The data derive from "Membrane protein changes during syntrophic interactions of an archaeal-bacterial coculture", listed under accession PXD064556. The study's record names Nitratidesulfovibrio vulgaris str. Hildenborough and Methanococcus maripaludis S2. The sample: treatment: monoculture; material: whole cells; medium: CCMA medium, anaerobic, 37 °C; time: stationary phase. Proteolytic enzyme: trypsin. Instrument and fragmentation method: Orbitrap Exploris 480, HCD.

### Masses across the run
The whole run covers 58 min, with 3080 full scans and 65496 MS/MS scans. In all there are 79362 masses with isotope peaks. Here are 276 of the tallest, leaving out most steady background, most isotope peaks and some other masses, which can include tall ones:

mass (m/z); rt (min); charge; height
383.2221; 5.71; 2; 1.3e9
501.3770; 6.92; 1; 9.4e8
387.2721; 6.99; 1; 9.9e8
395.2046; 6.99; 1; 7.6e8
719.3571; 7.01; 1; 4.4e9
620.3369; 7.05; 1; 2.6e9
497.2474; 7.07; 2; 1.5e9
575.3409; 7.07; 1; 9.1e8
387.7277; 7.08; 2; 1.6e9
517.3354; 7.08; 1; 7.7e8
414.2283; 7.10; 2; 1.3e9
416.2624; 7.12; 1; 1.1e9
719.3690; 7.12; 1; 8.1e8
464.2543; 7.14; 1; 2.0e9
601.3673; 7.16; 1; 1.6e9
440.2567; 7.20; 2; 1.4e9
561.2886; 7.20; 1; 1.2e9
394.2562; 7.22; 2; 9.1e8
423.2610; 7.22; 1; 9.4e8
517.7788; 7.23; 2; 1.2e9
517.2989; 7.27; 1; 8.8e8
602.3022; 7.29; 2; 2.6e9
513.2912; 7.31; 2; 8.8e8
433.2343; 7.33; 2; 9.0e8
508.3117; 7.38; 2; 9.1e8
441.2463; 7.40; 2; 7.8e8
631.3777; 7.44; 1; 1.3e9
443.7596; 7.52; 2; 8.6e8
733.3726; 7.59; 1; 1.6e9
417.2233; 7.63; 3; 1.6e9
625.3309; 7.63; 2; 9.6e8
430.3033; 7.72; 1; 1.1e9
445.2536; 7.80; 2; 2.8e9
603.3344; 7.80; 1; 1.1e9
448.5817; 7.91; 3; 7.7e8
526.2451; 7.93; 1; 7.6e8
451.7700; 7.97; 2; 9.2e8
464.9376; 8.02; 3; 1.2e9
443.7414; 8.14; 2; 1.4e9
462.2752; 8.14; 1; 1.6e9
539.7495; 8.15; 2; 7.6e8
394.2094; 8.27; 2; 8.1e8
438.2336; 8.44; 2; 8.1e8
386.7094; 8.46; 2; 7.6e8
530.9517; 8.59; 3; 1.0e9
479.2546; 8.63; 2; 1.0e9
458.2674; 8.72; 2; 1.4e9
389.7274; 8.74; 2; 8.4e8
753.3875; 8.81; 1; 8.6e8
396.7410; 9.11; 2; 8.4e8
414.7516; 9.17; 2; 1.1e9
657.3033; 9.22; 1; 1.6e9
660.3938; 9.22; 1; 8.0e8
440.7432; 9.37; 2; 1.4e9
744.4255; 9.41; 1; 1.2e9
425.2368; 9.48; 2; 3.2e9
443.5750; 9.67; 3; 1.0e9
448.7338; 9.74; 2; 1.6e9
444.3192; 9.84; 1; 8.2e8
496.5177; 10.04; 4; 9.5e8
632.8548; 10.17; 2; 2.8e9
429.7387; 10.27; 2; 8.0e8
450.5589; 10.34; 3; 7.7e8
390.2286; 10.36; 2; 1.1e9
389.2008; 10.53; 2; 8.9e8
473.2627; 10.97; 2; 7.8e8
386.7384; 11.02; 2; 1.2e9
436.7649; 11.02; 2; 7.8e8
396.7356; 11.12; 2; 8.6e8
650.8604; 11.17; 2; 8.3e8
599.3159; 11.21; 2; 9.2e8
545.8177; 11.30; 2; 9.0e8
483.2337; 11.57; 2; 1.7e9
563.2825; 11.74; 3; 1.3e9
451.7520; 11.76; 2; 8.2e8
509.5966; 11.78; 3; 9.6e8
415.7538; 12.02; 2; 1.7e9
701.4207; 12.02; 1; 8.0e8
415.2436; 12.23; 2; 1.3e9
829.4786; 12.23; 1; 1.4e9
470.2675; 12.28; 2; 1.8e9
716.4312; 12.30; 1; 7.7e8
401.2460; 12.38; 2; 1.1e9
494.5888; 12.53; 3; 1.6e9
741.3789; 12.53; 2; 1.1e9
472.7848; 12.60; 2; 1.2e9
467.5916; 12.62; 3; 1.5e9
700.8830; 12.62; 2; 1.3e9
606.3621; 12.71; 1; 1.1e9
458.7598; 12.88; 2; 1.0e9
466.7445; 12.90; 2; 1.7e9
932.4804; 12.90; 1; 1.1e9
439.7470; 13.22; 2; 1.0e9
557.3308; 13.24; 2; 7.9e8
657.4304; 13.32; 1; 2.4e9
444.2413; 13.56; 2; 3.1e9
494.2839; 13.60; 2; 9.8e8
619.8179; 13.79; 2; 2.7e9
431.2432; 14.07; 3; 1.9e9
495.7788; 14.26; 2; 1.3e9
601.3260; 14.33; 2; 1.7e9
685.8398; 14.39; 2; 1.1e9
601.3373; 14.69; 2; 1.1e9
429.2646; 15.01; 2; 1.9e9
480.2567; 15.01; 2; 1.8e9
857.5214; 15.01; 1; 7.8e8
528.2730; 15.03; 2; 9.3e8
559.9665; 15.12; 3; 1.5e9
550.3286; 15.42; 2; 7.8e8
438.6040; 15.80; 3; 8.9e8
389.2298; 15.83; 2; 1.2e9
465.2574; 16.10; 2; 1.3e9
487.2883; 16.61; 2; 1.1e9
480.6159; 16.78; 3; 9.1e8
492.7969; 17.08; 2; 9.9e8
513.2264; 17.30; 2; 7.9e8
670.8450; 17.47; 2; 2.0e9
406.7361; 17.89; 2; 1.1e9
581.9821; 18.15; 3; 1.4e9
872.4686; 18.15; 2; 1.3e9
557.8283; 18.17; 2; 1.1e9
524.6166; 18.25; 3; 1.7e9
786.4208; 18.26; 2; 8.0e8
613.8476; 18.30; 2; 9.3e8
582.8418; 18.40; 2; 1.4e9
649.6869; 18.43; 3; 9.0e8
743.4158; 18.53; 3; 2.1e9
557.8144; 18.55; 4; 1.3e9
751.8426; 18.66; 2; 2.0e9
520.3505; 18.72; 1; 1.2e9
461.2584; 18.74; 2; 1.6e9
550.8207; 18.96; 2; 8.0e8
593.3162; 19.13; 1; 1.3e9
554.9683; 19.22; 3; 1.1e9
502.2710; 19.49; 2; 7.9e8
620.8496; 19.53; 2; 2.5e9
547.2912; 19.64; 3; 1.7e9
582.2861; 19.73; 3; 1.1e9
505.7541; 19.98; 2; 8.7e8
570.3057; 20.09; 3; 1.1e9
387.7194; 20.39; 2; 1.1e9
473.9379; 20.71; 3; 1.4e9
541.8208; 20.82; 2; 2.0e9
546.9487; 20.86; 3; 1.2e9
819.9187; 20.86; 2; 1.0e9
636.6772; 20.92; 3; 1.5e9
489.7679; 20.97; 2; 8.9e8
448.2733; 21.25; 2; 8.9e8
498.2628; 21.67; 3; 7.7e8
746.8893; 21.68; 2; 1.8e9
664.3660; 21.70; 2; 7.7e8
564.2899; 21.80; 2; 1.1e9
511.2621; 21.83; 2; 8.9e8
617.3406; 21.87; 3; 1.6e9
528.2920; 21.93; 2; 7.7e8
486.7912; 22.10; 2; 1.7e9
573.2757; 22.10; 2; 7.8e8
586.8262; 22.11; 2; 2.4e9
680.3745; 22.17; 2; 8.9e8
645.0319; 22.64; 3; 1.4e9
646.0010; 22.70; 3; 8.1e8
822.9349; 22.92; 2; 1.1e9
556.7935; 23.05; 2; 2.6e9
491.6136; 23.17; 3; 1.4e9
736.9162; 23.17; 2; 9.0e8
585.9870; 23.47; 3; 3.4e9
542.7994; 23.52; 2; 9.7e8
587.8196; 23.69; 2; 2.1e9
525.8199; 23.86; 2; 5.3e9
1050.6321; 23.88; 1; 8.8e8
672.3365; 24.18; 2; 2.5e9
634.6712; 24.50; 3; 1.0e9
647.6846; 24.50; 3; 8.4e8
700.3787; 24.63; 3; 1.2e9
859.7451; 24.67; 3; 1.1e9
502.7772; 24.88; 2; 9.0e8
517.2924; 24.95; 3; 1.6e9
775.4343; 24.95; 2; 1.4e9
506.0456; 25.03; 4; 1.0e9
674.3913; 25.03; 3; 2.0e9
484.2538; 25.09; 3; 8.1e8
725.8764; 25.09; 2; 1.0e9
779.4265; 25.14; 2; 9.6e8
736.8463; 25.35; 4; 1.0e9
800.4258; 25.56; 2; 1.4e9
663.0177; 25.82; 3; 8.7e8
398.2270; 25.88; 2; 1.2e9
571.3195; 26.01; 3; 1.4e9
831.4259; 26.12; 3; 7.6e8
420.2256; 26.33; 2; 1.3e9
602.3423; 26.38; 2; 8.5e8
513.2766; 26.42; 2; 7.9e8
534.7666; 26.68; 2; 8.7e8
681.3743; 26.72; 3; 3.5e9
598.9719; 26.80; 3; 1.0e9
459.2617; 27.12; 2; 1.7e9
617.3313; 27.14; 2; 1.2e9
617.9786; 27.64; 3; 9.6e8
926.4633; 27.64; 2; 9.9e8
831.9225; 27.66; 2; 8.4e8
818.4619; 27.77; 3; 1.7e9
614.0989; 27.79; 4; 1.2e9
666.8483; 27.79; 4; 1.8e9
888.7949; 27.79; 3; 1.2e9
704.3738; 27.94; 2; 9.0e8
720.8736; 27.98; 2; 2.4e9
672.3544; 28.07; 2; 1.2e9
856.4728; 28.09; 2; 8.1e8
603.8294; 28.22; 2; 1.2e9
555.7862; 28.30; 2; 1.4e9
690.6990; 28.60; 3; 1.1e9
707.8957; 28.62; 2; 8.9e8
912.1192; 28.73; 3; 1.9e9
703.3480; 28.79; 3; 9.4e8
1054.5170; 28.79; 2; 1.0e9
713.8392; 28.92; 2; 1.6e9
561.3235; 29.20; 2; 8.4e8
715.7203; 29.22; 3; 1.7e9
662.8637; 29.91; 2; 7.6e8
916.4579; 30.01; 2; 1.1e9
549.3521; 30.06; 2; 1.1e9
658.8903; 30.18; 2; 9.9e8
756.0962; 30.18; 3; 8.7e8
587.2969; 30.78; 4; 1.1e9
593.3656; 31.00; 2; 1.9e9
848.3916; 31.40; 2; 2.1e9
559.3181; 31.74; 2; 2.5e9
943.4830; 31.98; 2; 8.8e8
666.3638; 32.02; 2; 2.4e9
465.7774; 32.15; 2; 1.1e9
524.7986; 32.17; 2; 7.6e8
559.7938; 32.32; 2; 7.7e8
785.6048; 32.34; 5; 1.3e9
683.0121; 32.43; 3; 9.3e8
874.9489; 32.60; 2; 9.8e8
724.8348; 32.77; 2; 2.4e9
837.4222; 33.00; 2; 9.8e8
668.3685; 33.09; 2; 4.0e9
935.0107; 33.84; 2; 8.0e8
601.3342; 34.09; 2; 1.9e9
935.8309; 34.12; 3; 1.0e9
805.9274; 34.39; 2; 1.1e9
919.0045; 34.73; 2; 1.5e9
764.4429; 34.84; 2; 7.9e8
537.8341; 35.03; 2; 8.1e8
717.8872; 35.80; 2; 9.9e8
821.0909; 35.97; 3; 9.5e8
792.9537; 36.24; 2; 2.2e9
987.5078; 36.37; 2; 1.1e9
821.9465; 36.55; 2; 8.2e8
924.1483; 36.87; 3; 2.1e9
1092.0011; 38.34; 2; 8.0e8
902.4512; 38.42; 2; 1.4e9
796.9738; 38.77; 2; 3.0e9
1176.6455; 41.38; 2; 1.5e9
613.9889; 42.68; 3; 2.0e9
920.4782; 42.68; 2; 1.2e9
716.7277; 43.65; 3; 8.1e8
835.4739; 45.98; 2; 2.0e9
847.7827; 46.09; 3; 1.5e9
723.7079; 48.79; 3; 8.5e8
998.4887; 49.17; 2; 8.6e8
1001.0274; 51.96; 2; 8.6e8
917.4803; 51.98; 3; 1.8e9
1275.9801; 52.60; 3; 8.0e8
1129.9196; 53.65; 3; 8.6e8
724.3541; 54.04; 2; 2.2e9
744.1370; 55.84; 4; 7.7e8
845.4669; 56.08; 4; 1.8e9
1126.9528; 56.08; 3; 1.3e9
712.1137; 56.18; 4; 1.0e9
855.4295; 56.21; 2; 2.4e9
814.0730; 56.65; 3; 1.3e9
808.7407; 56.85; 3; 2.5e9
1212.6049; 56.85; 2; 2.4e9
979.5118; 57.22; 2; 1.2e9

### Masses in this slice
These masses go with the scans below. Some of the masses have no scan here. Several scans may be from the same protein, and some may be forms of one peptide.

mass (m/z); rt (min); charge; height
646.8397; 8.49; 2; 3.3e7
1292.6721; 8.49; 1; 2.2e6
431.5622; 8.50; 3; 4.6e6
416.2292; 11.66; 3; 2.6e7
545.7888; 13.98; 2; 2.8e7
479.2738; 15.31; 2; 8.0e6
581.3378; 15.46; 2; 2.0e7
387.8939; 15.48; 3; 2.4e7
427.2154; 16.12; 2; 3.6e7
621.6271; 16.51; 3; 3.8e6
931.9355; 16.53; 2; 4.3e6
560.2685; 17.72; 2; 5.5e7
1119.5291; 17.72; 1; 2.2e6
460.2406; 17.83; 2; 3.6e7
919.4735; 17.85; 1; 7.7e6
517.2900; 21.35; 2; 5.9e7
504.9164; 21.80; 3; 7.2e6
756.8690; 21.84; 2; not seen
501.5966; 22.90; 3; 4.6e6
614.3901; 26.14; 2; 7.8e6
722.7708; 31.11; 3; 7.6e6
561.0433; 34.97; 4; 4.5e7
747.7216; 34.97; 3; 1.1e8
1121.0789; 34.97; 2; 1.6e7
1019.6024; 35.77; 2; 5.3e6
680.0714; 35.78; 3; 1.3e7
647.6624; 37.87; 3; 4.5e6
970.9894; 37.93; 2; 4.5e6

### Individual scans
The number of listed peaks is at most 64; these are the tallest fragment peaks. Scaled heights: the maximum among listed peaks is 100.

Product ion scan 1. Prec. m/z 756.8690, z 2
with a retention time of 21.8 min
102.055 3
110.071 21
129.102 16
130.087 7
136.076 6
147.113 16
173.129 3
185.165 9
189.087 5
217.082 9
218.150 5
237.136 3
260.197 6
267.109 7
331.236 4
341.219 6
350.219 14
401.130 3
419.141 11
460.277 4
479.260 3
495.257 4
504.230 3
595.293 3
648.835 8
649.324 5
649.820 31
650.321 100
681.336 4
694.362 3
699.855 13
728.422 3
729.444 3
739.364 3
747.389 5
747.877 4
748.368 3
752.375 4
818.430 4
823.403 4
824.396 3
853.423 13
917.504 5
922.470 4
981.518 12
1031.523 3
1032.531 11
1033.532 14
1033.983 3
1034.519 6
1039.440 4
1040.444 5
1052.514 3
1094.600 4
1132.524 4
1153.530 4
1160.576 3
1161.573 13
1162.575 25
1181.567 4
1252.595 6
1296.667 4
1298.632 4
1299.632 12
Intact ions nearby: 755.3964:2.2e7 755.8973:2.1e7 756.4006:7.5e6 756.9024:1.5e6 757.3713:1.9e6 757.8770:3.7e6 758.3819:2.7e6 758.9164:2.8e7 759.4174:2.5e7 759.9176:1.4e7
Ions assigned:
mz,ion
147.113,y1
218.150,y2
495.257,y4
681.336,y5
752.375,y6
853.423,y7
981.518,y8
1094.600,y9
1296.667,y11
648.835,y11 2+
217.082,b2
419.141,b4
1132.524,b10
129.102,y1-H2O
130.087,y1-NH3
401.130,b4-H2O
189.087,a2
102.055,E immonium
136.076,Y immonium
Best match: SESDIKTAWNYAK (0.99)
From: Formate-dependent phosphoribosylglycinamide formyltransferase (purT, Q6M0Z5)
Further peaks fit a co-eluting peptide: IVHEDVEVEEALK, charge 2, m/z 755.39; its peaks: y2 260.197, y3 331.236, b3 350.219, y4 460.277, b4 479.260, y9 1031.523, y10 1160.576

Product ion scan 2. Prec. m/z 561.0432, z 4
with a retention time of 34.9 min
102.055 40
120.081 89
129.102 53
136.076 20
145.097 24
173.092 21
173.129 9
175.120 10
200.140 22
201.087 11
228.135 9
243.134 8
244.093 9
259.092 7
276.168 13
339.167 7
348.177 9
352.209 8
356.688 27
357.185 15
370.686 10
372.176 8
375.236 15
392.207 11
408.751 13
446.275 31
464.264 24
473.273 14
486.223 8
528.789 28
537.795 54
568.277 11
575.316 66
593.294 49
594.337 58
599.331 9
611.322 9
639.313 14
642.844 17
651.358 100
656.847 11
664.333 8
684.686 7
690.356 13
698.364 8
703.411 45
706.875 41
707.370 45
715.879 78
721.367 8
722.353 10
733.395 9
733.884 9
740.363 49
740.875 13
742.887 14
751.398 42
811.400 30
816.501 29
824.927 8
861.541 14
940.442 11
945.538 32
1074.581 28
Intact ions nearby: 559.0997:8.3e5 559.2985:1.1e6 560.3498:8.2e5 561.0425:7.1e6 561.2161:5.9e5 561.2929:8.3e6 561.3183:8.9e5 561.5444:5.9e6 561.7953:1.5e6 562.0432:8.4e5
Ions assigned:
mz,ion
175.120,y1
276.168,y2
375.236,y3
446.275,y4
575.316,y5
703.411,y6
352.209,y6 2+
816.501,y7
408.751,y7 2+
945.538,y8
473.273,y8 2+
1074.581,y9
537.795,y9 2+
594.337,y10 2+
651.358,y11 2+
715.879,y12 2+
751.398,y13 2+
824.927,y14 2+
690.356,y17 3+
173.092,b2
593.294,b5
740.363,b6
370.686,b6 2+
811.400,b7
940.442,b8
464.264,y8-H2O 2+
528.789,y9-H2O 2+
642.844,y11-NH3 2+
706.875,y12-H2O 2+
707.370,y12-NH3 2+
742.887,y13-NH3 2+
722.353,b6-H2O
145.097,a2
200.140,internal-AK
201.087,internal-AE
228.135,internal-NL
243.134,internal-LE
244.093,internal-EN
259.092,internal-EE
372.176,internal-LEE
486.223,internal-ENLE
568.277,internal-KYEF
102.055,E immonium
120.081,F immonium
136.076,Y immonium
Best match: TAKYEFAENLEELKEAVTR (0.99)
From: Formate-dependent phosphoribosylglycinamide formyltransferase (purT, Q6M0Z5)

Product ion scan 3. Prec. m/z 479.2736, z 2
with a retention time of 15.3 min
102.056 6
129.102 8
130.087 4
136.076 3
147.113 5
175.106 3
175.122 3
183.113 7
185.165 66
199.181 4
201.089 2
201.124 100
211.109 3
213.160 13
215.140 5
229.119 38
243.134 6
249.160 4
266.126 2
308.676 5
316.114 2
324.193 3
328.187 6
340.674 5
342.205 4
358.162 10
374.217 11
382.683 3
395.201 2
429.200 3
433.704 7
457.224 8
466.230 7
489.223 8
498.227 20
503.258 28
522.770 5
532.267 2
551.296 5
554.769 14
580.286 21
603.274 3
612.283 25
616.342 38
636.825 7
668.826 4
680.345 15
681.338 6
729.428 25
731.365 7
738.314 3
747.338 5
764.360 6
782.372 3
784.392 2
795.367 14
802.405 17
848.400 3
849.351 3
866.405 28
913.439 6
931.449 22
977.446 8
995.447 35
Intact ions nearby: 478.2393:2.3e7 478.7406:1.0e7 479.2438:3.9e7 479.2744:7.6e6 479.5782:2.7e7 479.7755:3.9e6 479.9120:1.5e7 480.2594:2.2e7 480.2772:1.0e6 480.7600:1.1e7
Ions assigned:
mz,ion
175.122,y1
374.217,y3
503.258,y4
616.342,y5
308.676,y5 2+
729.428,y6
229.119,b2
342.205,b3
211.109,b2-H2O
324.193,b3-H2O
102.056,a1
201.124,a2
Best match: EVIIEAQR (0.70)
From: Formate-dependent phosphoribosylglycinamide formyltransferase (purT, Q6M0Z5), if the peptide is right

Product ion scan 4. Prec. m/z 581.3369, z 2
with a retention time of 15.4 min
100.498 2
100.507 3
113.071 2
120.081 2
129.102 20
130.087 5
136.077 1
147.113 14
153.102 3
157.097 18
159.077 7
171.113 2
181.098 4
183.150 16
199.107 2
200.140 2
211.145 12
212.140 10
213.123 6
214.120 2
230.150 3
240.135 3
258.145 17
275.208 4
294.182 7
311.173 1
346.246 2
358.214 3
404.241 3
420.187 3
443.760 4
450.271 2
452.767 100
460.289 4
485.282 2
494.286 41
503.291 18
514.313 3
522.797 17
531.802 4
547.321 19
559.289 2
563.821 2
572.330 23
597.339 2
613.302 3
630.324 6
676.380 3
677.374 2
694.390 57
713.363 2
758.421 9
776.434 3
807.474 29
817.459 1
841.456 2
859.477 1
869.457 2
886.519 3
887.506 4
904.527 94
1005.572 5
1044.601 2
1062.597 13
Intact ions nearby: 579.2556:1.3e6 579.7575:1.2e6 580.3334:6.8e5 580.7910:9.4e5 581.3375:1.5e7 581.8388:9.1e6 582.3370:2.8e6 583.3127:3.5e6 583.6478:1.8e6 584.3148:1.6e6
Ions assigned:
mz,ion
147.113,y1
275.208,y2
346.246,y3
460.289,y4
547.321,y5
694.390,y6
807.474,y7
404.241,y7 2+
904.527,y8
452.767,y8 2+
1005.572,y9
503.291,y9 2+
1062.597,y10
531.802,y10 2+
157.097,b2
258.145,b3
130.087,y1-NH3
676.380,y6-H2O
886.519,y8-H2O
887.506,y8-NH3
443.760,y8-H2O 2+
494.286,y9-H2O 2+
522.797,y10-H2O 2+
240.135,b3-H2O
450.271,b5-H2O
597.339,b6-H2O
869.457,b9-H2O
129.102,a2
230.150,a3
572.330,precursor-H2O 2+
159.077,internal-GT
171.113,internal-TP-CO
181.098,internal-TP-H2O
183.150,internal-PL-CO
199.107,internal-TP
200.140,internal-AK
211.145,internal-PL
358.214,internal-PLF
420.187,internal-FSNA
559.289,internal-PLFSN
630.324,internal-PLFSNA
120.081,F immonium
Best match: VGTPLFSNAKK (0.99)
From: Formate-dependent phosphoribosylglycinamide formyltransferase (purT, Q6M0Z5)

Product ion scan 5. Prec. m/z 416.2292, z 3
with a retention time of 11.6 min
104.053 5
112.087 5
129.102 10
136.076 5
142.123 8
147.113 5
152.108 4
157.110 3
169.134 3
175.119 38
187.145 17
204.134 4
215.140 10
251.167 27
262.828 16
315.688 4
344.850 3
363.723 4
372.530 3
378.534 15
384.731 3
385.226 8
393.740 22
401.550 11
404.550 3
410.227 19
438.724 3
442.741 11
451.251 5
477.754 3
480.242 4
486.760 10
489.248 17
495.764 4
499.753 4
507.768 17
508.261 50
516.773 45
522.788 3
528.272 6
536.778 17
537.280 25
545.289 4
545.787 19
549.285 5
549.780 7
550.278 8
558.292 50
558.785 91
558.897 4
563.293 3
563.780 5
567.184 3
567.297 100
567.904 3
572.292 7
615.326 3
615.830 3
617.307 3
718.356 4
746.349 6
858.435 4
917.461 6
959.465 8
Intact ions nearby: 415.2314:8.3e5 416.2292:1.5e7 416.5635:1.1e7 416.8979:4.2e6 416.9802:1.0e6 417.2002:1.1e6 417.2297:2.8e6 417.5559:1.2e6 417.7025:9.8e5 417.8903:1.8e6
Ions assigned:
mz,ion
175.119,y1
251.167,y4 2+
315.688,y5 2+
393.740,y6 2+
451.251,y7 2+
516.773,y8 2+
344.850,y8 3+
567.297,y9 2+
378.534,y9 3+
215.140,b2
617.307,b5
746.349,b6
536.778,b9 2+
157.110,y1-H2O
384.731,y6-H2O 2+
385.226,y6-NH3 2+
442.741,y7-NH3 2+
507.768,y8-H2O 2+
508.261,y8-NH3 2+
558.292,y9-H2O 2+
558.785,y9-NH3 2+
528.272,b9-NH3 2+
187.145,a2
718.356,a6
410.227,precursor-H2O 3+
104.053,M immonium
112.087,R-NH3 immonium
Best match: LTMDREGIRR (0.99)
From: Formate-dependent phosphoribosylglycinamide formyltransferase (purT, Q6M0Z5)

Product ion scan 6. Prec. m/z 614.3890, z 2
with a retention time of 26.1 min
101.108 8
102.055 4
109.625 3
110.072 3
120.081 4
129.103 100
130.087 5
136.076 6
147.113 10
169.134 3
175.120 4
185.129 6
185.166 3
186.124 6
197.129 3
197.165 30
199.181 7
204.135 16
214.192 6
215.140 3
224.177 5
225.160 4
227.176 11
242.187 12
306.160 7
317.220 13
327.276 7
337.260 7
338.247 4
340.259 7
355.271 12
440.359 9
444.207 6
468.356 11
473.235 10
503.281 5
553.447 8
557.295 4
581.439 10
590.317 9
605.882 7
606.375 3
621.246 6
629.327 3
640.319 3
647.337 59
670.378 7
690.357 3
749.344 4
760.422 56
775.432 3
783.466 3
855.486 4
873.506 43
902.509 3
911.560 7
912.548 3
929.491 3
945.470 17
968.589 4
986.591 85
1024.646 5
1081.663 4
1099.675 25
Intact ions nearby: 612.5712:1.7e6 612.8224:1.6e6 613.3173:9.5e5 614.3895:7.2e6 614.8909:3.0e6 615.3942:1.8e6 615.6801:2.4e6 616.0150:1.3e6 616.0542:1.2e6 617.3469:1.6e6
Ions assigned:
mz,ion
147.113,y1
204.135,y2
317.220,y3
503.281,y5
590.317,y6
647.337,y7
760.422,y8
873.506,y9
986.591,y10
1099.675,y11
242.187,b2
355.271,b3
468.356,b4
581.439,b5
911.560,b9
1024.646,b10
1081.663,b11
129.103,y1-H2O
130.087,y1-NH3
186.124,y2-H2O
629.327,y7-H2O
224.177,b2-H2O
225.160,b2-NH3
337.260,b3-H2O
338.247,b3-NH3
101.108,a1
214.192,a2
327.276,a3
440.359,a4
553.447,a5
605.882,precursor-NH3 2+
199.181,internal-IL-CO
227.176,internal-IL
340.259,internal-ILL
102.055,E immonium
Best match: KILLLGSGELGK (0.50) or KILLLGSGEIGK (0.50)
Leucine and isoleucine cannot be told apart here.
From: Formate-dependent phosphoribosylglycinamide formyltransferase (purT, Q6M0Z5)

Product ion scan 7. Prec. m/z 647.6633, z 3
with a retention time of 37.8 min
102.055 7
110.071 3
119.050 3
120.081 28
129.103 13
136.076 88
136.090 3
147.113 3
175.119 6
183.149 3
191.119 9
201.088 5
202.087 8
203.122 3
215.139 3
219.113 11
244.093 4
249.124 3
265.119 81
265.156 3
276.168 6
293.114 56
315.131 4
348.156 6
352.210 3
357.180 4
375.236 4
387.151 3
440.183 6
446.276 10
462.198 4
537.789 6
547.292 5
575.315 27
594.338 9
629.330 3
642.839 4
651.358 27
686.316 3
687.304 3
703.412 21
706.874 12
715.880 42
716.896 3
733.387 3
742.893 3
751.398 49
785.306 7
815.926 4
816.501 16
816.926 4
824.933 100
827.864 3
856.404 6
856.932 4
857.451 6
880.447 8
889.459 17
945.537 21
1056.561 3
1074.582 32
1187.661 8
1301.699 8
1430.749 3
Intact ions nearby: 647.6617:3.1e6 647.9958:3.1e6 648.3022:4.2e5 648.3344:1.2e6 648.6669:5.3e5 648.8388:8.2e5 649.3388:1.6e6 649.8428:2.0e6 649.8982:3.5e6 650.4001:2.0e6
Relative to scan 2, this peptide measures about 300.18 Da lighter. Shared peaks include scan 2's y8, y9, y9 2+, y10 2+, y11 2+, y12 2+, y13 2+ and y14 2+. Shifted by that mass: scan 2's b5 to 293.114 (b2 here), b6 to 440.183 (b3 here).
Ions assigned:
mz,ion
175.119,y1
276.168,y2
375.236,y3
446.276,y4
575.315,y5
703.412,y6
352.210,y6 2+
816.501,y7
945.537,y8
1074.582,y9
537.789,y9 2+
1187.661,y10
594.338,y10 2+
1301.699,y11
651.358,y11 2+
1430.749,y12
715.880,y12 2+
751.398,y13 2+
824.933,y14 2+
889.459,y15 2+
293.114,b2
440.183,b3
1056.561,y9-H2O
642.839,y11-NH3 2+
706.874,y12-H2O 2+
742.893,y13-NH3 2+
815.926,y14-H2O 2+
880.447,y15-H2O 2+
265.119,a2
191.119,internal-FA-CO
201.088,internal-AE
219.113,internal-FA
244.093,internal-EN
315.131,internal-AEN
348.156,internal-EFA
357.180,internal-ENL
462.198,internal-FAEN
102.055,E immonium
120.081,F immonium
136.076,Y immonium
Best match: YEFAENLEELKEAVTR (0.99)
From: Formate-dependent phosphoribosylglycinamide formyltransferase (purT, Q6M0Z5)

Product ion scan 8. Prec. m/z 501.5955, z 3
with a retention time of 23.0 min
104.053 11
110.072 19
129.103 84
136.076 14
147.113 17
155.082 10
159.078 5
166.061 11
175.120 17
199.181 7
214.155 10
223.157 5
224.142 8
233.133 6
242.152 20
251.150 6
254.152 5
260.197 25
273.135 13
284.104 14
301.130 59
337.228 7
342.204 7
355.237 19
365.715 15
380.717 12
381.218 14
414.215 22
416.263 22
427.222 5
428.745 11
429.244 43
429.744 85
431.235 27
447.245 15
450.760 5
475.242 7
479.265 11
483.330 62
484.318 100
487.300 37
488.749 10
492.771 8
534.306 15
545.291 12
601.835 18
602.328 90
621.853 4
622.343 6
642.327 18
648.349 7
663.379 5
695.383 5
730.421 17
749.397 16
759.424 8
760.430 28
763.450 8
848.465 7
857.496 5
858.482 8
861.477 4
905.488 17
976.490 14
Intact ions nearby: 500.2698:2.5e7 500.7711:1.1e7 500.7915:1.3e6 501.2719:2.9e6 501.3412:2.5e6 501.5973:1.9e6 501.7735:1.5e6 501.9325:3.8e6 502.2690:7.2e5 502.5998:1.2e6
Ions assigned:
mz,ion
175.120,y1
416.263,y4
487.300,y5
602.328,y6
730.421,y7
365.715,y7 2+
431.235,y8 2+
976.490,y9
488.749,y9 2+
545.291,y10 2+
601.835,y11 2+
447.245,y12 3+
301.130,b2
414.215,b3
642.327,b5
273.135,a2
242.152,internal-GAL
342.204,internal-IID
479.265,internal-HIID
104.053,M immonium
110.072,H immonium
136.076,Y immonium
Best match: YHIIDMKDAGALR (0.90)
From: Formate-dependent phosphoribosylglycinamide formyltransferase (purT, Q6M0Z5)

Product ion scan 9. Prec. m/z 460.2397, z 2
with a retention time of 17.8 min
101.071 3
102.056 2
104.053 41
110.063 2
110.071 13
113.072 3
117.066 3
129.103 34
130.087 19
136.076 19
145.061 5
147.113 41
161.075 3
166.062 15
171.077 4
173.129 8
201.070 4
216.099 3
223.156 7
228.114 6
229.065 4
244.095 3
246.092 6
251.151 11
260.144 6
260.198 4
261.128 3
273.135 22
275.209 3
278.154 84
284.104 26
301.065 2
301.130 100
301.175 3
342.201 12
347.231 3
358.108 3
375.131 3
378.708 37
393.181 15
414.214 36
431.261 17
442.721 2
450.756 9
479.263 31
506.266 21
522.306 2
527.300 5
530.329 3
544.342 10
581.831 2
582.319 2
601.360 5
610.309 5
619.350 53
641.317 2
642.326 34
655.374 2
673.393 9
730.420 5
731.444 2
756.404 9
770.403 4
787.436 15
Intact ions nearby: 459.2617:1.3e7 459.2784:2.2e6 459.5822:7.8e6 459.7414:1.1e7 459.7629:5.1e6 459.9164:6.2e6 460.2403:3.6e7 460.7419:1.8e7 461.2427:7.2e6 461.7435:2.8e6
Relative to scan 8, the neutral mass is about 583.30 Da lighter. Shared peaks include scan 8's b2, b3 and b5. Moved by the same mass: that scan's y9 to 393.181 (y3 here).
Ions assigned:
mz,ion
147.113,y1
278.154,y2
393.181,y3
506.266,y4
619.350,y5
756.404,y6
378.708,y6 2+
301.130,b2
414.214,b3
527.300,b4
642.326,b5
129.103,y1-H2O
130.087,y1-NH3
260.144,y2-H2O
261.128,y2-NH3
301.175,y5-H2O 2+
273.135,a2
223.156,internal-HI-CO
251.151,internal-HI
342.201,internal-IID
479.263,internal-HIID
104.053,M immonium
110.071,H immonium
136.076,Y immonium
Best match: YHIIDMK (0.99)
From: Formate-dependent phosphoribosylglycinamide formyltransferase (purT, Q6M0Z5)

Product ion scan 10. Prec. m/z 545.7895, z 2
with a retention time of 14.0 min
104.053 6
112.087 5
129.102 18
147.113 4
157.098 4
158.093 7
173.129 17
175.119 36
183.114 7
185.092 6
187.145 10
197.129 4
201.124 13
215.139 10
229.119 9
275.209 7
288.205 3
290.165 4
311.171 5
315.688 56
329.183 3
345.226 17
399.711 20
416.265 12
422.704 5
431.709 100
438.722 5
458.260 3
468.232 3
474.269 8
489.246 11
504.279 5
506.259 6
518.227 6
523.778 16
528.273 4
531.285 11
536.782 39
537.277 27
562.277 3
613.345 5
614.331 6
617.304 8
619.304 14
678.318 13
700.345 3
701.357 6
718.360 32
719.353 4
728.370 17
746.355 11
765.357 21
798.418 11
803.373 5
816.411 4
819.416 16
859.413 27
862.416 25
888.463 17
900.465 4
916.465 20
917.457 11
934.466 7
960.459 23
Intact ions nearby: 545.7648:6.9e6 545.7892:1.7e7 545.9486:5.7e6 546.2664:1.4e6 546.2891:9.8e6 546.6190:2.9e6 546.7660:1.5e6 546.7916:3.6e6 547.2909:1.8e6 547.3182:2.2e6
Against scan 5, this peptide measures about 156.10 Da lighter. Recurring here: scan 5's b2, b5, b6 and y1. Moved by the same mass, divided by the ion's charge: that scan's y6 2+ to 315.688 (y5 2+ here), y8 2+ to 438.722 (y7 2+ here), y9 2+ to 489.246 (y8 2+ here).
Ions assigned:
mz,ion
175.119,y1
288.205,y2
345.226,y3
474.269,y4
315.688,y5 2+
438.722,y7 2+
489.246,y8 2+
215.139,b2
617.304,b5
746.355,b6
803.373,b7
916.465,b8
158.093,y1-NH3
613.345,y5-NH3
728.370,y6-NH3
859.413,y7-NH3
960.459,y8-NH3
197.129,b2-H2O
187.145,a2
718.360,a6
888.463,a8
536.782,precursor-H2O 2+
537.277,precursor-NH3 2+
104.053,M immonium
112.087,R-NH3 immonium
Best match: LTMDREGIR (0.99)
From: Formate-dependent phosphoribosylglycinamide formyltransferase (purT, Q6M0Z5)

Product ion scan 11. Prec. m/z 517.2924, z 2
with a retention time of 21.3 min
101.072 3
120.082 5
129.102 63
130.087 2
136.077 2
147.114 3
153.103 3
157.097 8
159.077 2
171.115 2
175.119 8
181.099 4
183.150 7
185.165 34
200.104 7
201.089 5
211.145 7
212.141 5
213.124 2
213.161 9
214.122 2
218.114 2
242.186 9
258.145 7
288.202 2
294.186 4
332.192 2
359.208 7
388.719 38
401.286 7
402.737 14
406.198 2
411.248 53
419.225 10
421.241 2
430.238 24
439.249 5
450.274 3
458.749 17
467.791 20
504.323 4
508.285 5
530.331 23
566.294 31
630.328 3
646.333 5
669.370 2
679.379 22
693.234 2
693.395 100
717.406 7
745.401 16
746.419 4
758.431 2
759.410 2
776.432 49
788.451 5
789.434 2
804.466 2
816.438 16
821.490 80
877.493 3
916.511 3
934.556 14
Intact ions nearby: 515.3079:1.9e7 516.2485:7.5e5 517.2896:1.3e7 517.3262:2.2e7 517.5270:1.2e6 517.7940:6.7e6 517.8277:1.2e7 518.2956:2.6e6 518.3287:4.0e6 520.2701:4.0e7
Against scan 4, the neutral mass is about 128.09 Da lighter. The peaks in common include scan 4's b2, b3 and y1. Shifted by that mass: that scan's y4 to 332.192 (y3 here), y5 to 419.225 (y4 here), y6 to 566.294 (y5 here), y7 to 679.379 (y6 here), y8 to 776.432 (y7 here).
Ions assigned:
mz,ion
147.114,y1
332.192,y3
419.225,y4
566.294,y5
679.379,y6
776.432,y7
388.719,y7 2+
439.249,y8 2+
157.097,b2
258.145,b3
130.087,y1-NH3
759.410,y7-NH3
430.238,y8-H2O 2+
458.749,y9-H2O 2+
450.274,b5-H2O
129.102,a2
508.285,precursor-H2O 2+
630.328,internal-PLFSNA
120.082,F immonium
Best match: VGTPLFSNAK (0.99)
From: Formate-dependent phosphoribosylglycinamide formyltransferase (purT, Q6M0Z5)

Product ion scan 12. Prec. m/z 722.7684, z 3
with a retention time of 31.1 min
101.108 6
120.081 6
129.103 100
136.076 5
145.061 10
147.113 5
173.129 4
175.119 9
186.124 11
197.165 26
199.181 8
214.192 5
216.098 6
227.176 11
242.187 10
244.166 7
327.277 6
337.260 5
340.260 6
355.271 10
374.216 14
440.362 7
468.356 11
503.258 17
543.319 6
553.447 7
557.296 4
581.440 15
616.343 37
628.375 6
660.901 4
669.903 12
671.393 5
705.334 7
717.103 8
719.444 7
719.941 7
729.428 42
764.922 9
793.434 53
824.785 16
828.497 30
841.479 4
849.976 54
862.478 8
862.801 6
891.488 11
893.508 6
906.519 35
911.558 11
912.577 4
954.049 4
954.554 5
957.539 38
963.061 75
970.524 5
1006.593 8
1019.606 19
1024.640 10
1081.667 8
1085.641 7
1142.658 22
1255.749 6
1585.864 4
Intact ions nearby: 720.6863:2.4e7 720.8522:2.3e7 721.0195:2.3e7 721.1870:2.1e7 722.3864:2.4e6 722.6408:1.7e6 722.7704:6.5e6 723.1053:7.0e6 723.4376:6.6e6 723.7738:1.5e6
Ions assigned:
mz,ion
175.119,y1
374.216,y3
503.258,y4
616.343,y5
729.428,y6
828.497,y7
957.539,y8
1085.641,y9
543.319,y9 2+
1142.658,y10
1255.749,y11
628.375,y11 2+
764.922,y14 2+
1585.864,y15
793.434,y15 2+
849.976,y16 2+
906.519,y17 2+
963.061,y18 2+
1019.606,y19 2+
242.187,b2
355.271,b3
468.356,b4
581.440,b5
911.558,b9
1024.640,b10
1081.667,b11
669.903,b13 2+
719.444,b14 2+
954.049,y18-H2O 2+
954.554,y18-NH3 2+
337.260,b3-H2O
660.901,b13-H2O 2+
101.108,a1
214.192,a2
327.277,a3
440.362,a4
553.447,a5
145.061,internal-GS
186.124,internal-GK
199.181,internal-IL-CO
227.176,internal-IL
340.260,internal-ILL
719.941,b14 2+ iso1
Best match: KILLLGSGELGKEVIIEAQR (0.50) or KILLLGSGEIGKEVIIEAQR (0.50)
Leucine and isoleucine cannot be told apart here.
From: Formate-dependent phosphoribosylglycinamide formyltransferase (purT, Q6M0Z5)

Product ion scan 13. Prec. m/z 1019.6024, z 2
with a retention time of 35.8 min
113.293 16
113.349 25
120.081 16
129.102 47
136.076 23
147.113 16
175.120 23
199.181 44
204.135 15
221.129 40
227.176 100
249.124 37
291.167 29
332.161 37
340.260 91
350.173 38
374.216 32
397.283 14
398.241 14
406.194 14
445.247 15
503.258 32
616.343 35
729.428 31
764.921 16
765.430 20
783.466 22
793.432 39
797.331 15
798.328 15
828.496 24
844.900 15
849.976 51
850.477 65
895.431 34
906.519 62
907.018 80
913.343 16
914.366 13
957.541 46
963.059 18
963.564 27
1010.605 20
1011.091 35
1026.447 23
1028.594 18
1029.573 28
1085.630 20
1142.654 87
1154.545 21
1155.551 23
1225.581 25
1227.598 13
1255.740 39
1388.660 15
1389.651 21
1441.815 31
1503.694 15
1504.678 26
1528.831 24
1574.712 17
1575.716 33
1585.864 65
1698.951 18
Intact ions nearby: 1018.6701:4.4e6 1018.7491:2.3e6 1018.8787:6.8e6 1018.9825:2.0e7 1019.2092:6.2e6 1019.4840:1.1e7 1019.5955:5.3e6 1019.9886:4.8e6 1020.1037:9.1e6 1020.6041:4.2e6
Ions assigned:
mz,ion
175.120,y1
374.216,y3
503.258,y4
616.343,y5
729.428,y6
828.496,y7
957.541,y8
1085.630,y9
1142.654,y10
1255.740,y11
1441.815,y13
1528.831,y14
764.921,y14 2+
1585.864,y15
793.432,y15 2+
1698.951,y16
849.976,y16 2+
906.519,y17 2+
963.059,y18 2+
227.176,b2
340.260,b3
783.466,b8
199.181,a2
1010.605,precursor-H2O 2+
1011.091,precursor-NH3 2+
397.283,internal-LLLG
765.430,y14 2+ iso1
850.477,y16 2+ iso1
907.018,y17 2+ iso1
963.564,y18 2+ iso1
Best match: ILLLGSGELGKEVIIEAQR (0.50) or ILLLGSGEIGKEVIIEAQR (0.50)
Leucine and isoleucine cannot be told apart here.
From: Formate-dependent phosphoribosylglycinamide formyltransferase (purT, Q6M0Z5)
Further peaks fit a co-eluting peptide: TFTIADYAKLDFDEDSGK, charge 2, m/z 1018.48; its peaks: y1 147.113, y2 204.135, b2 249.124, y3 291.167, b3 350.173, y4 406.194, y7 797.331

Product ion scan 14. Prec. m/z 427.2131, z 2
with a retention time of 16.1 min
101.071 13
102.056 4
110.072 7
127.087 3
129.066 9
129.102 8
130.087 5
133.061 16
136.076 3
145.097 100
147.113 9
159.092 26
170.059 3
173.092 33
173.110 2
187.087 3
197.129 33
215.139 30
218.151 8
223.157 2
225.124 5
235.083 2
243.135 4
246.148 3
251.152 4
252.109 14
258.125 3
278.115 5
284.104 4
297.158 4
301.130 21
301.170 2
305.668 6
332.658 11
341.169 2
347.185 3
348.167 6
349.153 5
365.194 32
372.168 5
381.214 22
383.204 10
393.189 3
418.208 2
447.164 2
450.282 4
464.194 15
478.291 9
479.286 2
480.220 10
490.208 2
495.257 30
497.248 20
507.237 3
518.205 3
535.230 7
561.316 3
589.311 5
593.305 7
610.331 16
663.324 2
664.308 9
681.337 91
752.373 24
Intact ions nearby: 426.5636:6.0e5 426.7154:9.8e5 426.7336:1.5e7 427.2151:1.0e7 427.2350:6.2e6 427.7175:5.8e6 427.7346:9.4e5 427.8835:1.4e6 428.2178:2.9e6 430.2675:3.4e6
Compared with scan 1, this peptide measures about 659.31 Da lighter. The peaks in common include that scan's y1, y2, y4, y5 and y6.
Ions assigned:
mz,ion
147.113,y1
218.151,y2
381.214,y3
495.257,y4
681.337,y5
341.169,y5 2+
752.373,y6
173.092,b2
129.102,y1-H2O
130.087,y1-NH3
664.308,y5-NH3
332.658,y5-NH3 2+
145.097,a2
418.208,precursor-H2O 2+
258.125,internal-AW
278.115,internal-NY
301.130,internal-WN
349.153,internal-NYA
372.168,internal-AWN
464.194,internal-WNY
535.230,internal-AWNY
136.076,Y immonium
159.092,W immonium
Best match: TAWNYAK (0.99)
From: Formate-dependent phosphoribosylglycinamide formyltransferase (purT, Q6M0Z5)

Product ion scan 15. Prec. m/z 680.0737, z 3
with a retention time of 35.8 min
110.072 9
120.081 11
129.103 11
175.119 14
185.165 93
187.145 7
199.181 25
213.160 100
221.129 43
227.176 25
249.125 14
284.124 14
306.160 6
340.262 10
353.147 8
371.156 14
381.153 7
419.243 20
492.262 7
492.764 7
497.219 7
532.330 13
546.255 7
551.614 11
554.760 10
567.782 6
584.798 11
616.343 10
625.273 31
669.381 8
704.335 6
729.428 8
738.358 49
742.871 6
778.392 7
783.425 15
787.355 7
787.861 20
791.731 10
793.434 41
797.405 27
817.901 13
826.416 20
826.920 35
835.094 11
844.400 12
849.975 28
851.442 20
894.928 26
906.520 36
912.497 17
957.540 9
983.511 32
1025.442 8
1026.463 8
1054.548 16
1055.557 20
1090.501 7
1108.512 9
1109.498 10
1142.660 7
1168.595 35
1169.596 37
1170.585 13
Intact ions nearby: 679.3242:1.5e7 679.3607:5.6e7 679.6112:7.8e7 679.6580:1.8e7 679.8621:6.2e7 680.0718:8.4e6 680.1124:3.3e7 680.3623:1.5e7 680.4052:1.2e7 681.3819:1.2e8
Ions assigned:
mz,ion
175.119,y1
616.343,y5
729.428,y6
957.540,y8
1142.660,y10
793.434,y15 2+
849.975,y16 2+
906.520,y17 2+
227.176,b2
340.262,b3
532.330,b11-H2O 2+
199.181,a2
Best match: ILLLGSGELGKEVIIEAQR (0.45) or ILLLGSGEIGKEVIIEAQR (0.45)
Leucine and isoleucine cannot be told apart here.
From: Formate-dependent phosphoribosylglycinamide formyltransferase (purT, Q6M0Z5)
Further peaks fit a co-eluting peptide: IVIPFDHQIPADSINAAENHILMR, charge 4, m/z 679.36; its peaks: b2 213.160, y2 306.160, y3 419.243, y8 983.511, y9 1054.548, y10 1168.595

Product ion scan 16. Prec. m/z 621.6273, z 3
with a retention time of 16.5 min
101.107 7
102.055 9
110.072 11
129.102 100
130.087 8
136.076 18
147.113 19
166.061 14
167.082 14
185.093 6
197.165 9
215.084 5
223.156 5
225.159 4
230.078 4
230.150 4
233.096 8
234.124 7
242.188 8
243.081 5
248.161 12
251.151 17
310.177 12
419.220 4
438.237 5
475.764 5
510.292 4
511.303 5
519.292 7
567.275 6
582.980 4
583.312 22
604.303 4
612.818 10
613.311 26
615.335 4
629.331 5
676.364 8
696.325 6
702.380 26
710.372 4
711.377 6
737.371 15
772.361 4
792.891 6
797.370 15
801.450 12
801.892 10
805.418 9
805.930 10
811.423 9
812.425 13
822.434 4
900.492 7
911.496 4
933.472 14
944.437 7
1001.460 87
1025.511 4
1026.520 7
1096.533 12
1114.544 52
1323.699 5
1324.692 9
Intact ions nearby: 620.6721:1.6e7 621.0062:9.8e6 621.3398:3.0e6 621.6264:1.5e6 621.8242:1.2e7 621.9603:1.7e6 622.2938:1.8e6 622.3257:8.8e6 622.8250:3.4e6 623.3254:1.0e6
Ions assigned:
mz,ion
147.113,y1
248.161,y2
702.380,y7
801.450,y8
519.292,y10 2+
629.331,y12 2+
737.371,y14 2+
801.892,y15 2+
129.102,y1-H2O
130.087,y1-NH3
230.150,y2-H2O
510.292,y10-H2O 2+
792.891,y15-H2O 2+
243.081,b2-H2O
102.055,a1
233.096,a2
101.107,K immonium
110.072,H immonium
136.076,Y immonium
Best match: EMESEGYHVVPTANATK (0.99)
From: Formate-dependent phosphoribosylglycinamide formyltransferase (purT, Q6M0Z5)
Further peaks fit a co-eluting peptide: KLGFTEEQYK, charge 2, m/z 621.82; its peaks: b2 242.188, y2 310.177, y3 438.237, y4 567.275, b6 676.364, y5 696.325, y6 797.370, b8 933.472, y7 944.437, y8 1001.460, b9 1096.533, y9 1114.544

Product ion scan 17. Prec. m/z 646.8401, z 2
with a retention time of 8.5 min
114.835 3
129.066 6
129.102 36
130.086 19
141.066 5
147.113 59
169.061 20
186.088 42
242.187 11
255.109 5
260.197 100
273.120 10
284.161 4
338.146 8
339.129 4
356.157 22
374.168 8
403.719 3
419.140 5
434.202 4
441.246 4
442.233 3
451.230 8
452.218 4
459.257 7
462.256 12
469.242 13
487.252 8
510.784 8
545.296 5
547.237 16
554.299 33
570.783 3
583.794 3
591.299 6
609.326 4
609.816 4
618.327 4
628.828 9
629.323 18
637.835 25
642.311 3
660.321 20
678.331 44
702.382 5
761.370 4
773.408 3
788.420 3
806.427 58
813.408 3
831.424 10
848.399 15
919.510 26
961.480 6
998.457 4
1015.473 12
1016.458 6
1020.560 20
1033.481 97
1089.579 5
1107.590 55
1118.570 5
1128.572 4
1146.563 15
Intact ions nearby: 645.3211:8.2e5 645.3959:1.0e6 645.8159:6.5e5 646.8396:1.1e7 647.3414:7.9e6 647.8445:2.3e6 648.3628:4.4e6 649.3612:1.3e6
Ions assigned:
mz,ion
147.113,y1
260.197,y2
462.256,y4
591.299,y5
678.331,y6
806.427,y7
403.719,y7 2+
919.510,y8
1020.560,y9
510.784,y9 2+
1107.590,y10
554.299,y10 2+
618.327,y11 2+
186.088,b2
273.120,b3
374.168,b4
487.252,b5
702.382,b7
831.424,b8
1033.481,b10
1146.563,b11
129.102,y1-H2O
130.086,y1-NH3
242.187,y2-H2O
660.321,y6-H2O
788.420,y7-H2O
1089.579,y10-H2O
545.296,y10-H2O 2+
609.326,y11-H2O 2+
609.816,y11-NH3 2+
169.061,b2-NH3
255.109,b3-H2O
356.157,b4-H2O
469.242,b5-H2O
813.408,b8-H2O
1015.473,b10-H2O
1016.458,b10-NH3
459.257,a5
1118.570,a11
637.835,precursor-H2O 2+
419.140,internal-SESD
Best match: GQSTIKSESDIK (0.99)
From: Formate-dependent phosphoribosylglycinamide formyltransferase (purT, Q6M0Z5)

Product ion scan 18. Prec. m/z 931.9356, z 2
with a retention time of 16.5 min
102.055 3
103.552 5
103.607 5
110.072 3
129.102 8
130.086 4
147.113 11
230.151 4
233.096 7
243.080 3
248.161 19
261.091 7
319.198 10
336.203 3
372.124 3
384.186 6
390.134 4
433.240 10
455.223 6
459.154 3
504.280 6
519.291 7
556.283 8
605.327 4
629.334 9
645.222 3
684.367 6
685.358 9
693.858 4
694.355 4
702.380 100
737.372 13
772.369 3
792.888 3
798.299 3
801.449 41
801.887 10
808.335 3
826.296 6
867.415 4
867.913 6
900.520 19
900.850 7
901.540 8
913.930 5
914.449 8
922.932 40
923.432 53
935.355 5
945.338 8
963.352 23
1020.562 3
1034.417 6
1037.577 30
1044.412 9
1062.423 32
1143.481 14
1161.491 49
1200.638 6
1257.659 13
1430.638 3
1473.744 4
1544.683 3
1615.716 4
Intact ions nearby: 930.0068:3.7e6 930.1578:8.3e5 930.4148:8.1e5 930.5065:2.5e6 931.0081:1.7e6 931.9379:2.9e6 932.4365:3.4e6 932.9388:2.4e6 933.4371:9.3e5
Same neutral mass as scan 16, in a different charge state and at about the same time. The peaks in common include scan 16's y1, y2, y7, y8, y10 2+, y12 2+, y14 2+ and y15 2+.
Ions assigned:
mz,ion
147.113,y1
248.161,y2
319.198,y3
433.240,y4
504.280,y5
605.327,y6
702.380,y7
801.449,y8
900.520,y9
1037.577,y10
519.291,y10 2+
1200.638,y11
1257.659,y12
629.334,y12 2+
693.858,y13 2+
1473.744,y14
737.372,y14 2+
801.887,y15 2+
867.415,y16 2+
261.091,b2
390.134,b3
826.296,b7
963.352,b8
1062.423,b9
1161.491,b10
1430.638,b13
1544.683,b14
1615.716,b15
129.102,y1-H2O
130.086,y1-NH3
230.151,y2-H2O
684.367,y7-H2O
685.358,y7-NH3
792.888,y15-H2O 2+
243.080,b2-H2O
372.124,b3-H2O
459.154,b4-H2O
645.222,b6-H2O
945.338,b8-H2O
1044.412,b9-H2O
1143.481,b10-H2O
102.055,a1
233.096,a2
798.299,a7
935.355,a8
922.932,precursor-H2O 2+
923.432,precursor-NH3 2+
336.203,internal-HVV
384.186,internal-PTAN
455.223,internal-PTANA
110.072,H immonium
694.355,y13 2+ iso1
867.913,y16 2+ iso1
Best match: EMESEGYHVVPTANATK (0.99)
From: Formate-dependent phosphoribosylglycinamide formyltransferase (purT, Q6M0Z5)

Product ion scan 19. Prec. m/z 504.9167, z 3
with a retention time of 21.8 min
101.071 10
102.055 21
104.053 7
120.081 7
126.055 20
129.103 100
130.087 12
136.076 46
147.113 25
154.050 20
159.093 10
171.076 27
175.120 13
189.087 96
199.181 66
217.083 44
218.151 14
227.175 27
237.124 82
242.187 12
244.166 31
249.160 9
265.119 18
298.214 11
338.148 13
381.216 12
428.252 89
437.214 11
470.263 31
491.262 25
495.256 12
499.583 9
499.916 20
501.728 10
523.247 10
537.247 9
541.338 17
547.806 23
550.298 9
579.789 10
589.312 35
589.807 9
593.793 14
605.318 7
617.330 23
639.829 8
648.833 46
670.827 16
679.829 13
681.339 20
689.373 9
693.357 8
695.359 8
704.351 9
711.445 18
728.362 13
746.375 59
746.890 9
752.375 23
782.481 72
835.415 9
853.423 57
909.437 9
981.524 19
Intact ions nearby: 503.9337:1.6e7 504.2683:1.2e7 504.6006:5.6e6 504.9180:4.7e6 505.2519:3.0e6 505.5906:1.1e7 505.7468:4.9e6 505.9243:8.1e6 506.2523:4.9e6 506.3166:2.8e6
The same neutral mass as scan 1, at another charge and at about the same time. Shared peaks include scan 1's y1, y2, y4, y5, y6, y7, y8 and y11 2+.
Ions assigned:
mz,ion
147.113,y1
218.151,y2
381.216,y3
495.256,y4
681.339,y5
752.375,y6
853.423,y7
981.524,y8
491.262,y8 2+
547.806,y9 2+
605.318,y10 2+
648.833,y11 2+
217.083,b2
129.103,y1-H2O
130.087,y1-NH3
835.415,y7-H2O
639.829,y11-H2O 2+
704.351,y12-H2O 2+
189.087,a2
102.055,E immonium
136.076,Y immonium
159.093,W immonium
Best match: SESDIKTAWNYAK (0.99)
From: Formate-dependent phosphoribosylglycinamide formyltransferase (purT, Q6M0Z5)
Further peaks fit a co-eluting peptide: IIAAVIPPSK, charge 2, m/z 504.83; its peaks: b2 227.175, b3 298.214, y4 428.252, y5 541.338, y7 711.445, y8 782.481

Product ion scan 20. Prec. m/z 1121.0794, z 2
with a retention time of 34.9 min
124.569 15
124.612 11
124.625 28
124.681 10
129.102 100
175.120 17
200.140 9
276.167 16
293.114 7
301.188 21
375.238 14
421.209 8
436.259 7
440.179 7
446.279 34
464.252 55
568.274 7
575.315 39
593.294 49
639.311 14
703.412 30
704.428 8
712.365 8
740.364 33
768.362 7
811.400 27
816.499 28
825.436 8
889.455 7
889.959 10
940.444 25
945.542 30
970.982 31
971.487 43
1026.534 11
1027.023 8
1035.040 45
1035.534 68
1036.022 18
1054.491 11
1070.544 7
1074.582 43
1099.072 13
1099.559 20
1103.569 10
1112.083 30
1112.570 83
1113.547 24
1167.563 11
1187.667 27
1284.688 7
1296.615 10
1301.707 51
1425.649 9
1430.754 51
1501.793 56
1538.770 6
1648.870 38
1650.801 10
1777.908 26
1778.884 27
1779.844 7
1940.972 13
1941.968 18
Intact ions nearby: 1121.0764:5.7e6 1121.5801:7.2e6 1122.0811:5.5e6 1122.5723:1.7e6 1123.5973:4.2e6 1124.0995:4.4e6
The same neutral mass as scan 2, in a different charge state and at about the same time. Recurring here: scan 2's y2, y3, y4, y5, y6, y7, y8 and y9.
Ions assigned:
mz,ion
175.120,y1
276.167,y2
375.238,y3
446.279,y4
575.315,y5
703.412,y6
816.499,y7
945.542,y8
1074.582,y9
1187.667,y10
1301.707,y11
1430.754,y12
1501.793,y13
1648.870,y14
1777.908,y15
889.455,y15 2+
1940.972,y16
970.982,y16 2+
1035.040,y17 2+
1070.544,y18 2+
301.188,b3
464.252,b4
593.294,b5
740.364,b6
811.400,b7
940.444,b8
1054.491,b9
1167.563,b10
1296.615,b11
1425.649,b12
1284.688,y11-NH3
1026.534,y17-NH3 2+
436.259,a4
712.365,a6
1112.083,precursor-H2O 2+
1112.570,precursor-NH3 2+
200.140,internal-AK
293.114,internal-YE
421.209,internal-KYE
568.274,internal-KYEF
889.959,y15 2+ iso1
971.487,y16 2+ iso1
1035.534,y17 2+ iso1
1941.968,y16 iso1
Best match: TAKYEFAENLEELKEAVTR (0.99)
From: Formate-dependent phosphoribosylglycinamide formyltransferase (purT, Q6M0Z5)

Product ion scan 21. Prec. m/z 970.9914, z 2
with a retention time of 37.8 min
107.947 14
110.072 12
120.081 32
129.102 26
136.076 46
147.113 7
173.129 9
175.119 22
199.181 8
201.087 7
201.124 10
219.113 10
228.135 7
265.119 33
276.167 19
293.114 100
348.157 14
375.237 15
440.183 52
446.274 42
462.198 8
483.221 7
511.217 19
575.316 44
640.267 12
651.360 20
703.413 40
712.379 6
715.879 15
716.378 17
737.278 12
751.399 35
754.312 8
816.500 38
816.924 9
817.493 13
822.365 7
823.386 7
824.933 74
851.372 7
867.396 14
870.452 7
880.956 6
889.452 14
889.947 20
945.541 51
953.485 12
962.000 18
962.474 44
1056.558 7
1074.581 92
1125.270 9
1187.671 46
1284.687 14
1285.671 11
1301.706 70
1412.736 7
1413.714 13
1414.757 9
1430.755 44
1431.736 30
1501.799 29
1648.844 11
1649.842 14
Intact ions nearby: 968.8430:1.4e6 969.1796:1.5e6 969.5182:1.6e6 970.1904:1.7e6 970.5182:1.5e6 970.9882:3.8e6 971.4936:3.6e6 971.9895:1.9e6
The same neutral mass as scan 7, at another charge and at about the same time. The peaks in common include that scan's y10, y11, y11 2+, y12, y12 2+, y13 2+, y14 2+ and y15 2+.
Ions assigned:
mz,ion
175.119,y1
276.167,y2
375.237,y3
446.274,y4
575.316,y5
703.413,y6
816.500,y7
945.541,y8
1074.581,y9
1187.671,y10
1301.706,y11
651.360,y11 2+
1430.755,y12
715.879,y12 2+
1501.799,y13
751.399,y13 2+
1648.844,y14
824.933,y14 2+
889.452,y15 2+
293.114,b2
440.183,b3
511.217,b4
640.267,b5
754.312,b6
867.396,b7
1284.687,y11-NH3
1412.736,y12-H2O
1413.714,y12-NH3
737.278,b6-NH3
265.119,a2
962.474,precursor-NH3 2+
173.129,internal-VT-CO
201.087,internal-AE
201.124,internal-VT
219.113,internal-FA
228.135,internal-NL
348.157,internal-EFA
462.198,internal-FAEN
120.081,F immonium
136.076,Y immonium
716.378,y12 2+ iso1
889.947,y15 2+ iso1
1649.842,y14 iso1
Best match: YEFAENLEELKEAVTR (0.99)
From: Formate-dependent phosphoribosylglycinamide formyltransferase (purT, Q6M0Z5)

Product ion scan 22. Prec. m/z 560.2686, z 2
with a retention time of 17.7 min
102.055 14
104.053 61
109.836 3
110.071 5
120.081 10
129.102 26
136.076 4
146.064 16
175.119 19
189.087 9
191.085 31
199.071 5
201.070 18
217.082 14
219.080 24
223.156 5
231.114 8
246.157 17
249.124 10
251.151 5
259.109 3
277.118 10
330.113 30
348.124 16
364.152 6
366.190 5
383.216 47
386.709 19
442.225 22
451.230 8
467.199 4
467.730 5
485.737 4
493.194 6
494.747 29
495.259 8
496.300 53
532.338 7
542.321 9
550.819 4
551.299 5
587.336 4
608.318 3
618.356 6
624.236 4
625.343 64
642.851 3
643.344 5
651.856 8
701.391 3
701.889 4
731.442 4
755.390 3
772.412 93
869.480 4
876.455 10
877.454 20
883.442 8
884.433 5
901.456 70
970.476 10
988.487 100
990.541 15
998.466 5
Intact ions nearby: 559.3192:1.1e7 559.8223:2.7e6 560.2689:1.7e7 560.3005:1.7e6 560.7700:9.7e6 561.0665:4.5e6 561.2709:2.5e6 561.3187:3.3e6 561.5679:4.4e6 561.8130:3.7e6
Ions assigned:
mz,ion
175.119,y1
246.157,y2
383.216,y3
496.300,y4
625.343,y5
772.412,y6
386.709,y6 2+
901.456,y7
451.230,y7 2+
988.487,y8
494.747,y8 2+
219.080,b2
348.124,b3
624.236,b5
366.190,y3-NH3
608.318,y5-NH3
755.390,y6-NH3
883.442,y7-H2O
884.433,y7-NH3
442.225,y7-H2O 2+
970.476,y8-H2O
485.737,y8-H2O 2+
201.070,b2-H2O
330.113,b3-H2O
191.085,a2
189.087,internal-SE-CO
199.071,internal-SE-H2O
217.082,internal-SE
223.156,internal-IH-CO
249.124,internal-EF-CO
251.151,internal-IH
259.109,internal-EF-H2O
277.118,internal-EF
364.152,internal-SEF
493.194,internal-SEFE
102.055,E immonium
104.053,M immonium
110.071,H immonium
120.081,F immonium
Best match: MSEFEIHAR (0.99)
From: Formate-dependent phosphoribosylglycinamide formyltransferase (purT, Q6M0Z5)

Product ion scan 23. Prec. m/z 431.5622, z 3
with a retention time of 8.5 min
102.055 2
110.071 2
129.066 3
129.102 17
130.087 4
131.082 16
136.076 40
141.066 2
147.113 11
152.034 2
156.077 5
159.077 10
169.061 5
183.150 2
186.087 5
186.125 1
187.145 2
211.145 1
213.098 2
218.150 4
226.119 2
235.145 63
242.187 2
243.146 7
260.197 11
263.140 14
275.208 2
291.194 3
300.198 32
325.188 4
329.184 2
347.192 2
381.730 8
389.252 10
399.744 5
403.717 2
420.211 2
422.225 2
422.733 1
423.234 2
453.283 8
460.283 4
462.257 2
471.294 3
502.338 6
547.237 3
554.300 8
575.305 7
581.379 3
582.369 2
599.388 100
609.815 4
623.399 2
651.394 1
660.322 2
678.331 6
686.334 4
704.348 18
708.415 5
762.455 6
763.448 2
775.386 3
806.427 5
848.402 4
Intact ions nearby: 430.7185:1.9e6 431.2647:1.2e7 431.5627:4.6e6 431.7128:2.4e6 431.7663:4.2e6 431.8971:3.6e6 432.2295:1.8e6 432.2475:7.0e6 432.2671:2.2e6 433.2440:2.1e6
The same neutral mass as scan 17, in a different charge state and at about the same time. Recurring here: that scan's b2, y1, y2, y4, y6, y7, y7 2+ and y10 2+.
Ions assigned:
mz,ion
147.113,y1
260.197,y2
462.257,y4
678.331,y6
806.427,y7
403.717,y7 2+
554.300,y10 2+
186.087,b2
129.102,y1-H2O
130.087,y1-NH3
242.187,y2-H2O
660.322,y6-H2O
609.815,y11-NH3 2+
169.061,b2-NH3
102.055,E immonium
Best match: GQSTIKSESDIK (0.90)
From: Formate-dependent phosphoribosylglycinamide formyltransferase (purT, Q6M0Z5)

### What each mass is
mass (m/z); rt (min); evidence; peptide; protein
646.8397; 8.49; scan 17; GQSTIKSESDIK; purT
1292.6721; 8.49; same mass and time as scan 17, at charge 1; GQSTIKSESDIK; purT
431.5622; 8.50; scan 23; GQSTIKSESDIK; purT
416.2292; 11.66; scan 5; LTMDREGIRR; purT
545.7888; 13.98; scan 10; LTMDREGIR; purT
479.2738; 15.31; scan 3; EVIIEAQR (uncertain); purT, if the peptide is right
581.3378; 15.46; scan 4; VGTPLFSNAKK; purT
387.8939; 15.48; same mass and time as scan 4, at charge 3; VGTPLFSNAKK; purT
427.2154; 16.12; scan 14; TAWNYAK; purT
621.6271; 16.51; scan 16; EMESEGYHVVPTANATK; purT
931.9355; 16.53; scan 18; EMESEGYHVVPTANATK; purT
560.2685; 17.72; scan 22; MSEFEIHAR; purT
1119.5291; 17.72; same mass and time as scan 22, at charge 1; MSEFEIHAR; purT
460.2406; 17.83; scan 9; YHIIDMK; purT
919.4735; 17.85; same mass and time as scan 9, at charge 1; YHIIDMK; purT
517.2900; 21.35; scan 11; VGTPLFSNAK; purT
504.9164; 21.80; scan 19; SESDIKTAWNYAK; purT
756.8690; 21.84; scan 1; SESDIKTAWNYAK; purT
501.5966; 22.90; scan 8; YHIIDMKDAGALR; purT
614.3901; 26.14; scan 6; KILLLGSGELGK (I or L uncertain); purT
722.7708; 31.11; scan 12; KILLLGSGELGKEVIIEAQR (I or L uncertain); purT
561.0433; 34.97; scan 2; TAKYEFAENLEELKEAVTR; purT
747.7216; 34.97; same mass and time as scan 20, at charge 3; TAKYEFAENLEELKEAVTR; purT
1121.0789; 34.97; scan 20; TAKYEFAENLEELKEAVTR; purT
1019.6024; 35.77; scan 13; ILLLGSGELGKEVIIEAQR (I or L uncertain); purT
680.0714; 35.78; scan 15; ILLLGSGELGKEVIIEAQR (I or L uncertain); purT
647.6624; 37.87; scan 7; YEFAENLEELKEAVTR; purT
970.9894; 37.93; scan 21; YEFAENLEELKEAVTR; purT

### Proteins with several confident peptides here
- Scans 1, 2, 4, 5, 6, 7, 8, 9, 10, 11, 12, 13, 14, 15, 16, 17, 18, 19, 20, 21, 22 and 23: 16 peptides of Formate-dependent phosphoribosylglycinamide formyltransferase (purT, Q6M0Z5). These scans cover residues 2-31, 54-66, 91-117, 127-145, 162-180 and 295-303 of its 388 residues. Scan 3 may belong here too.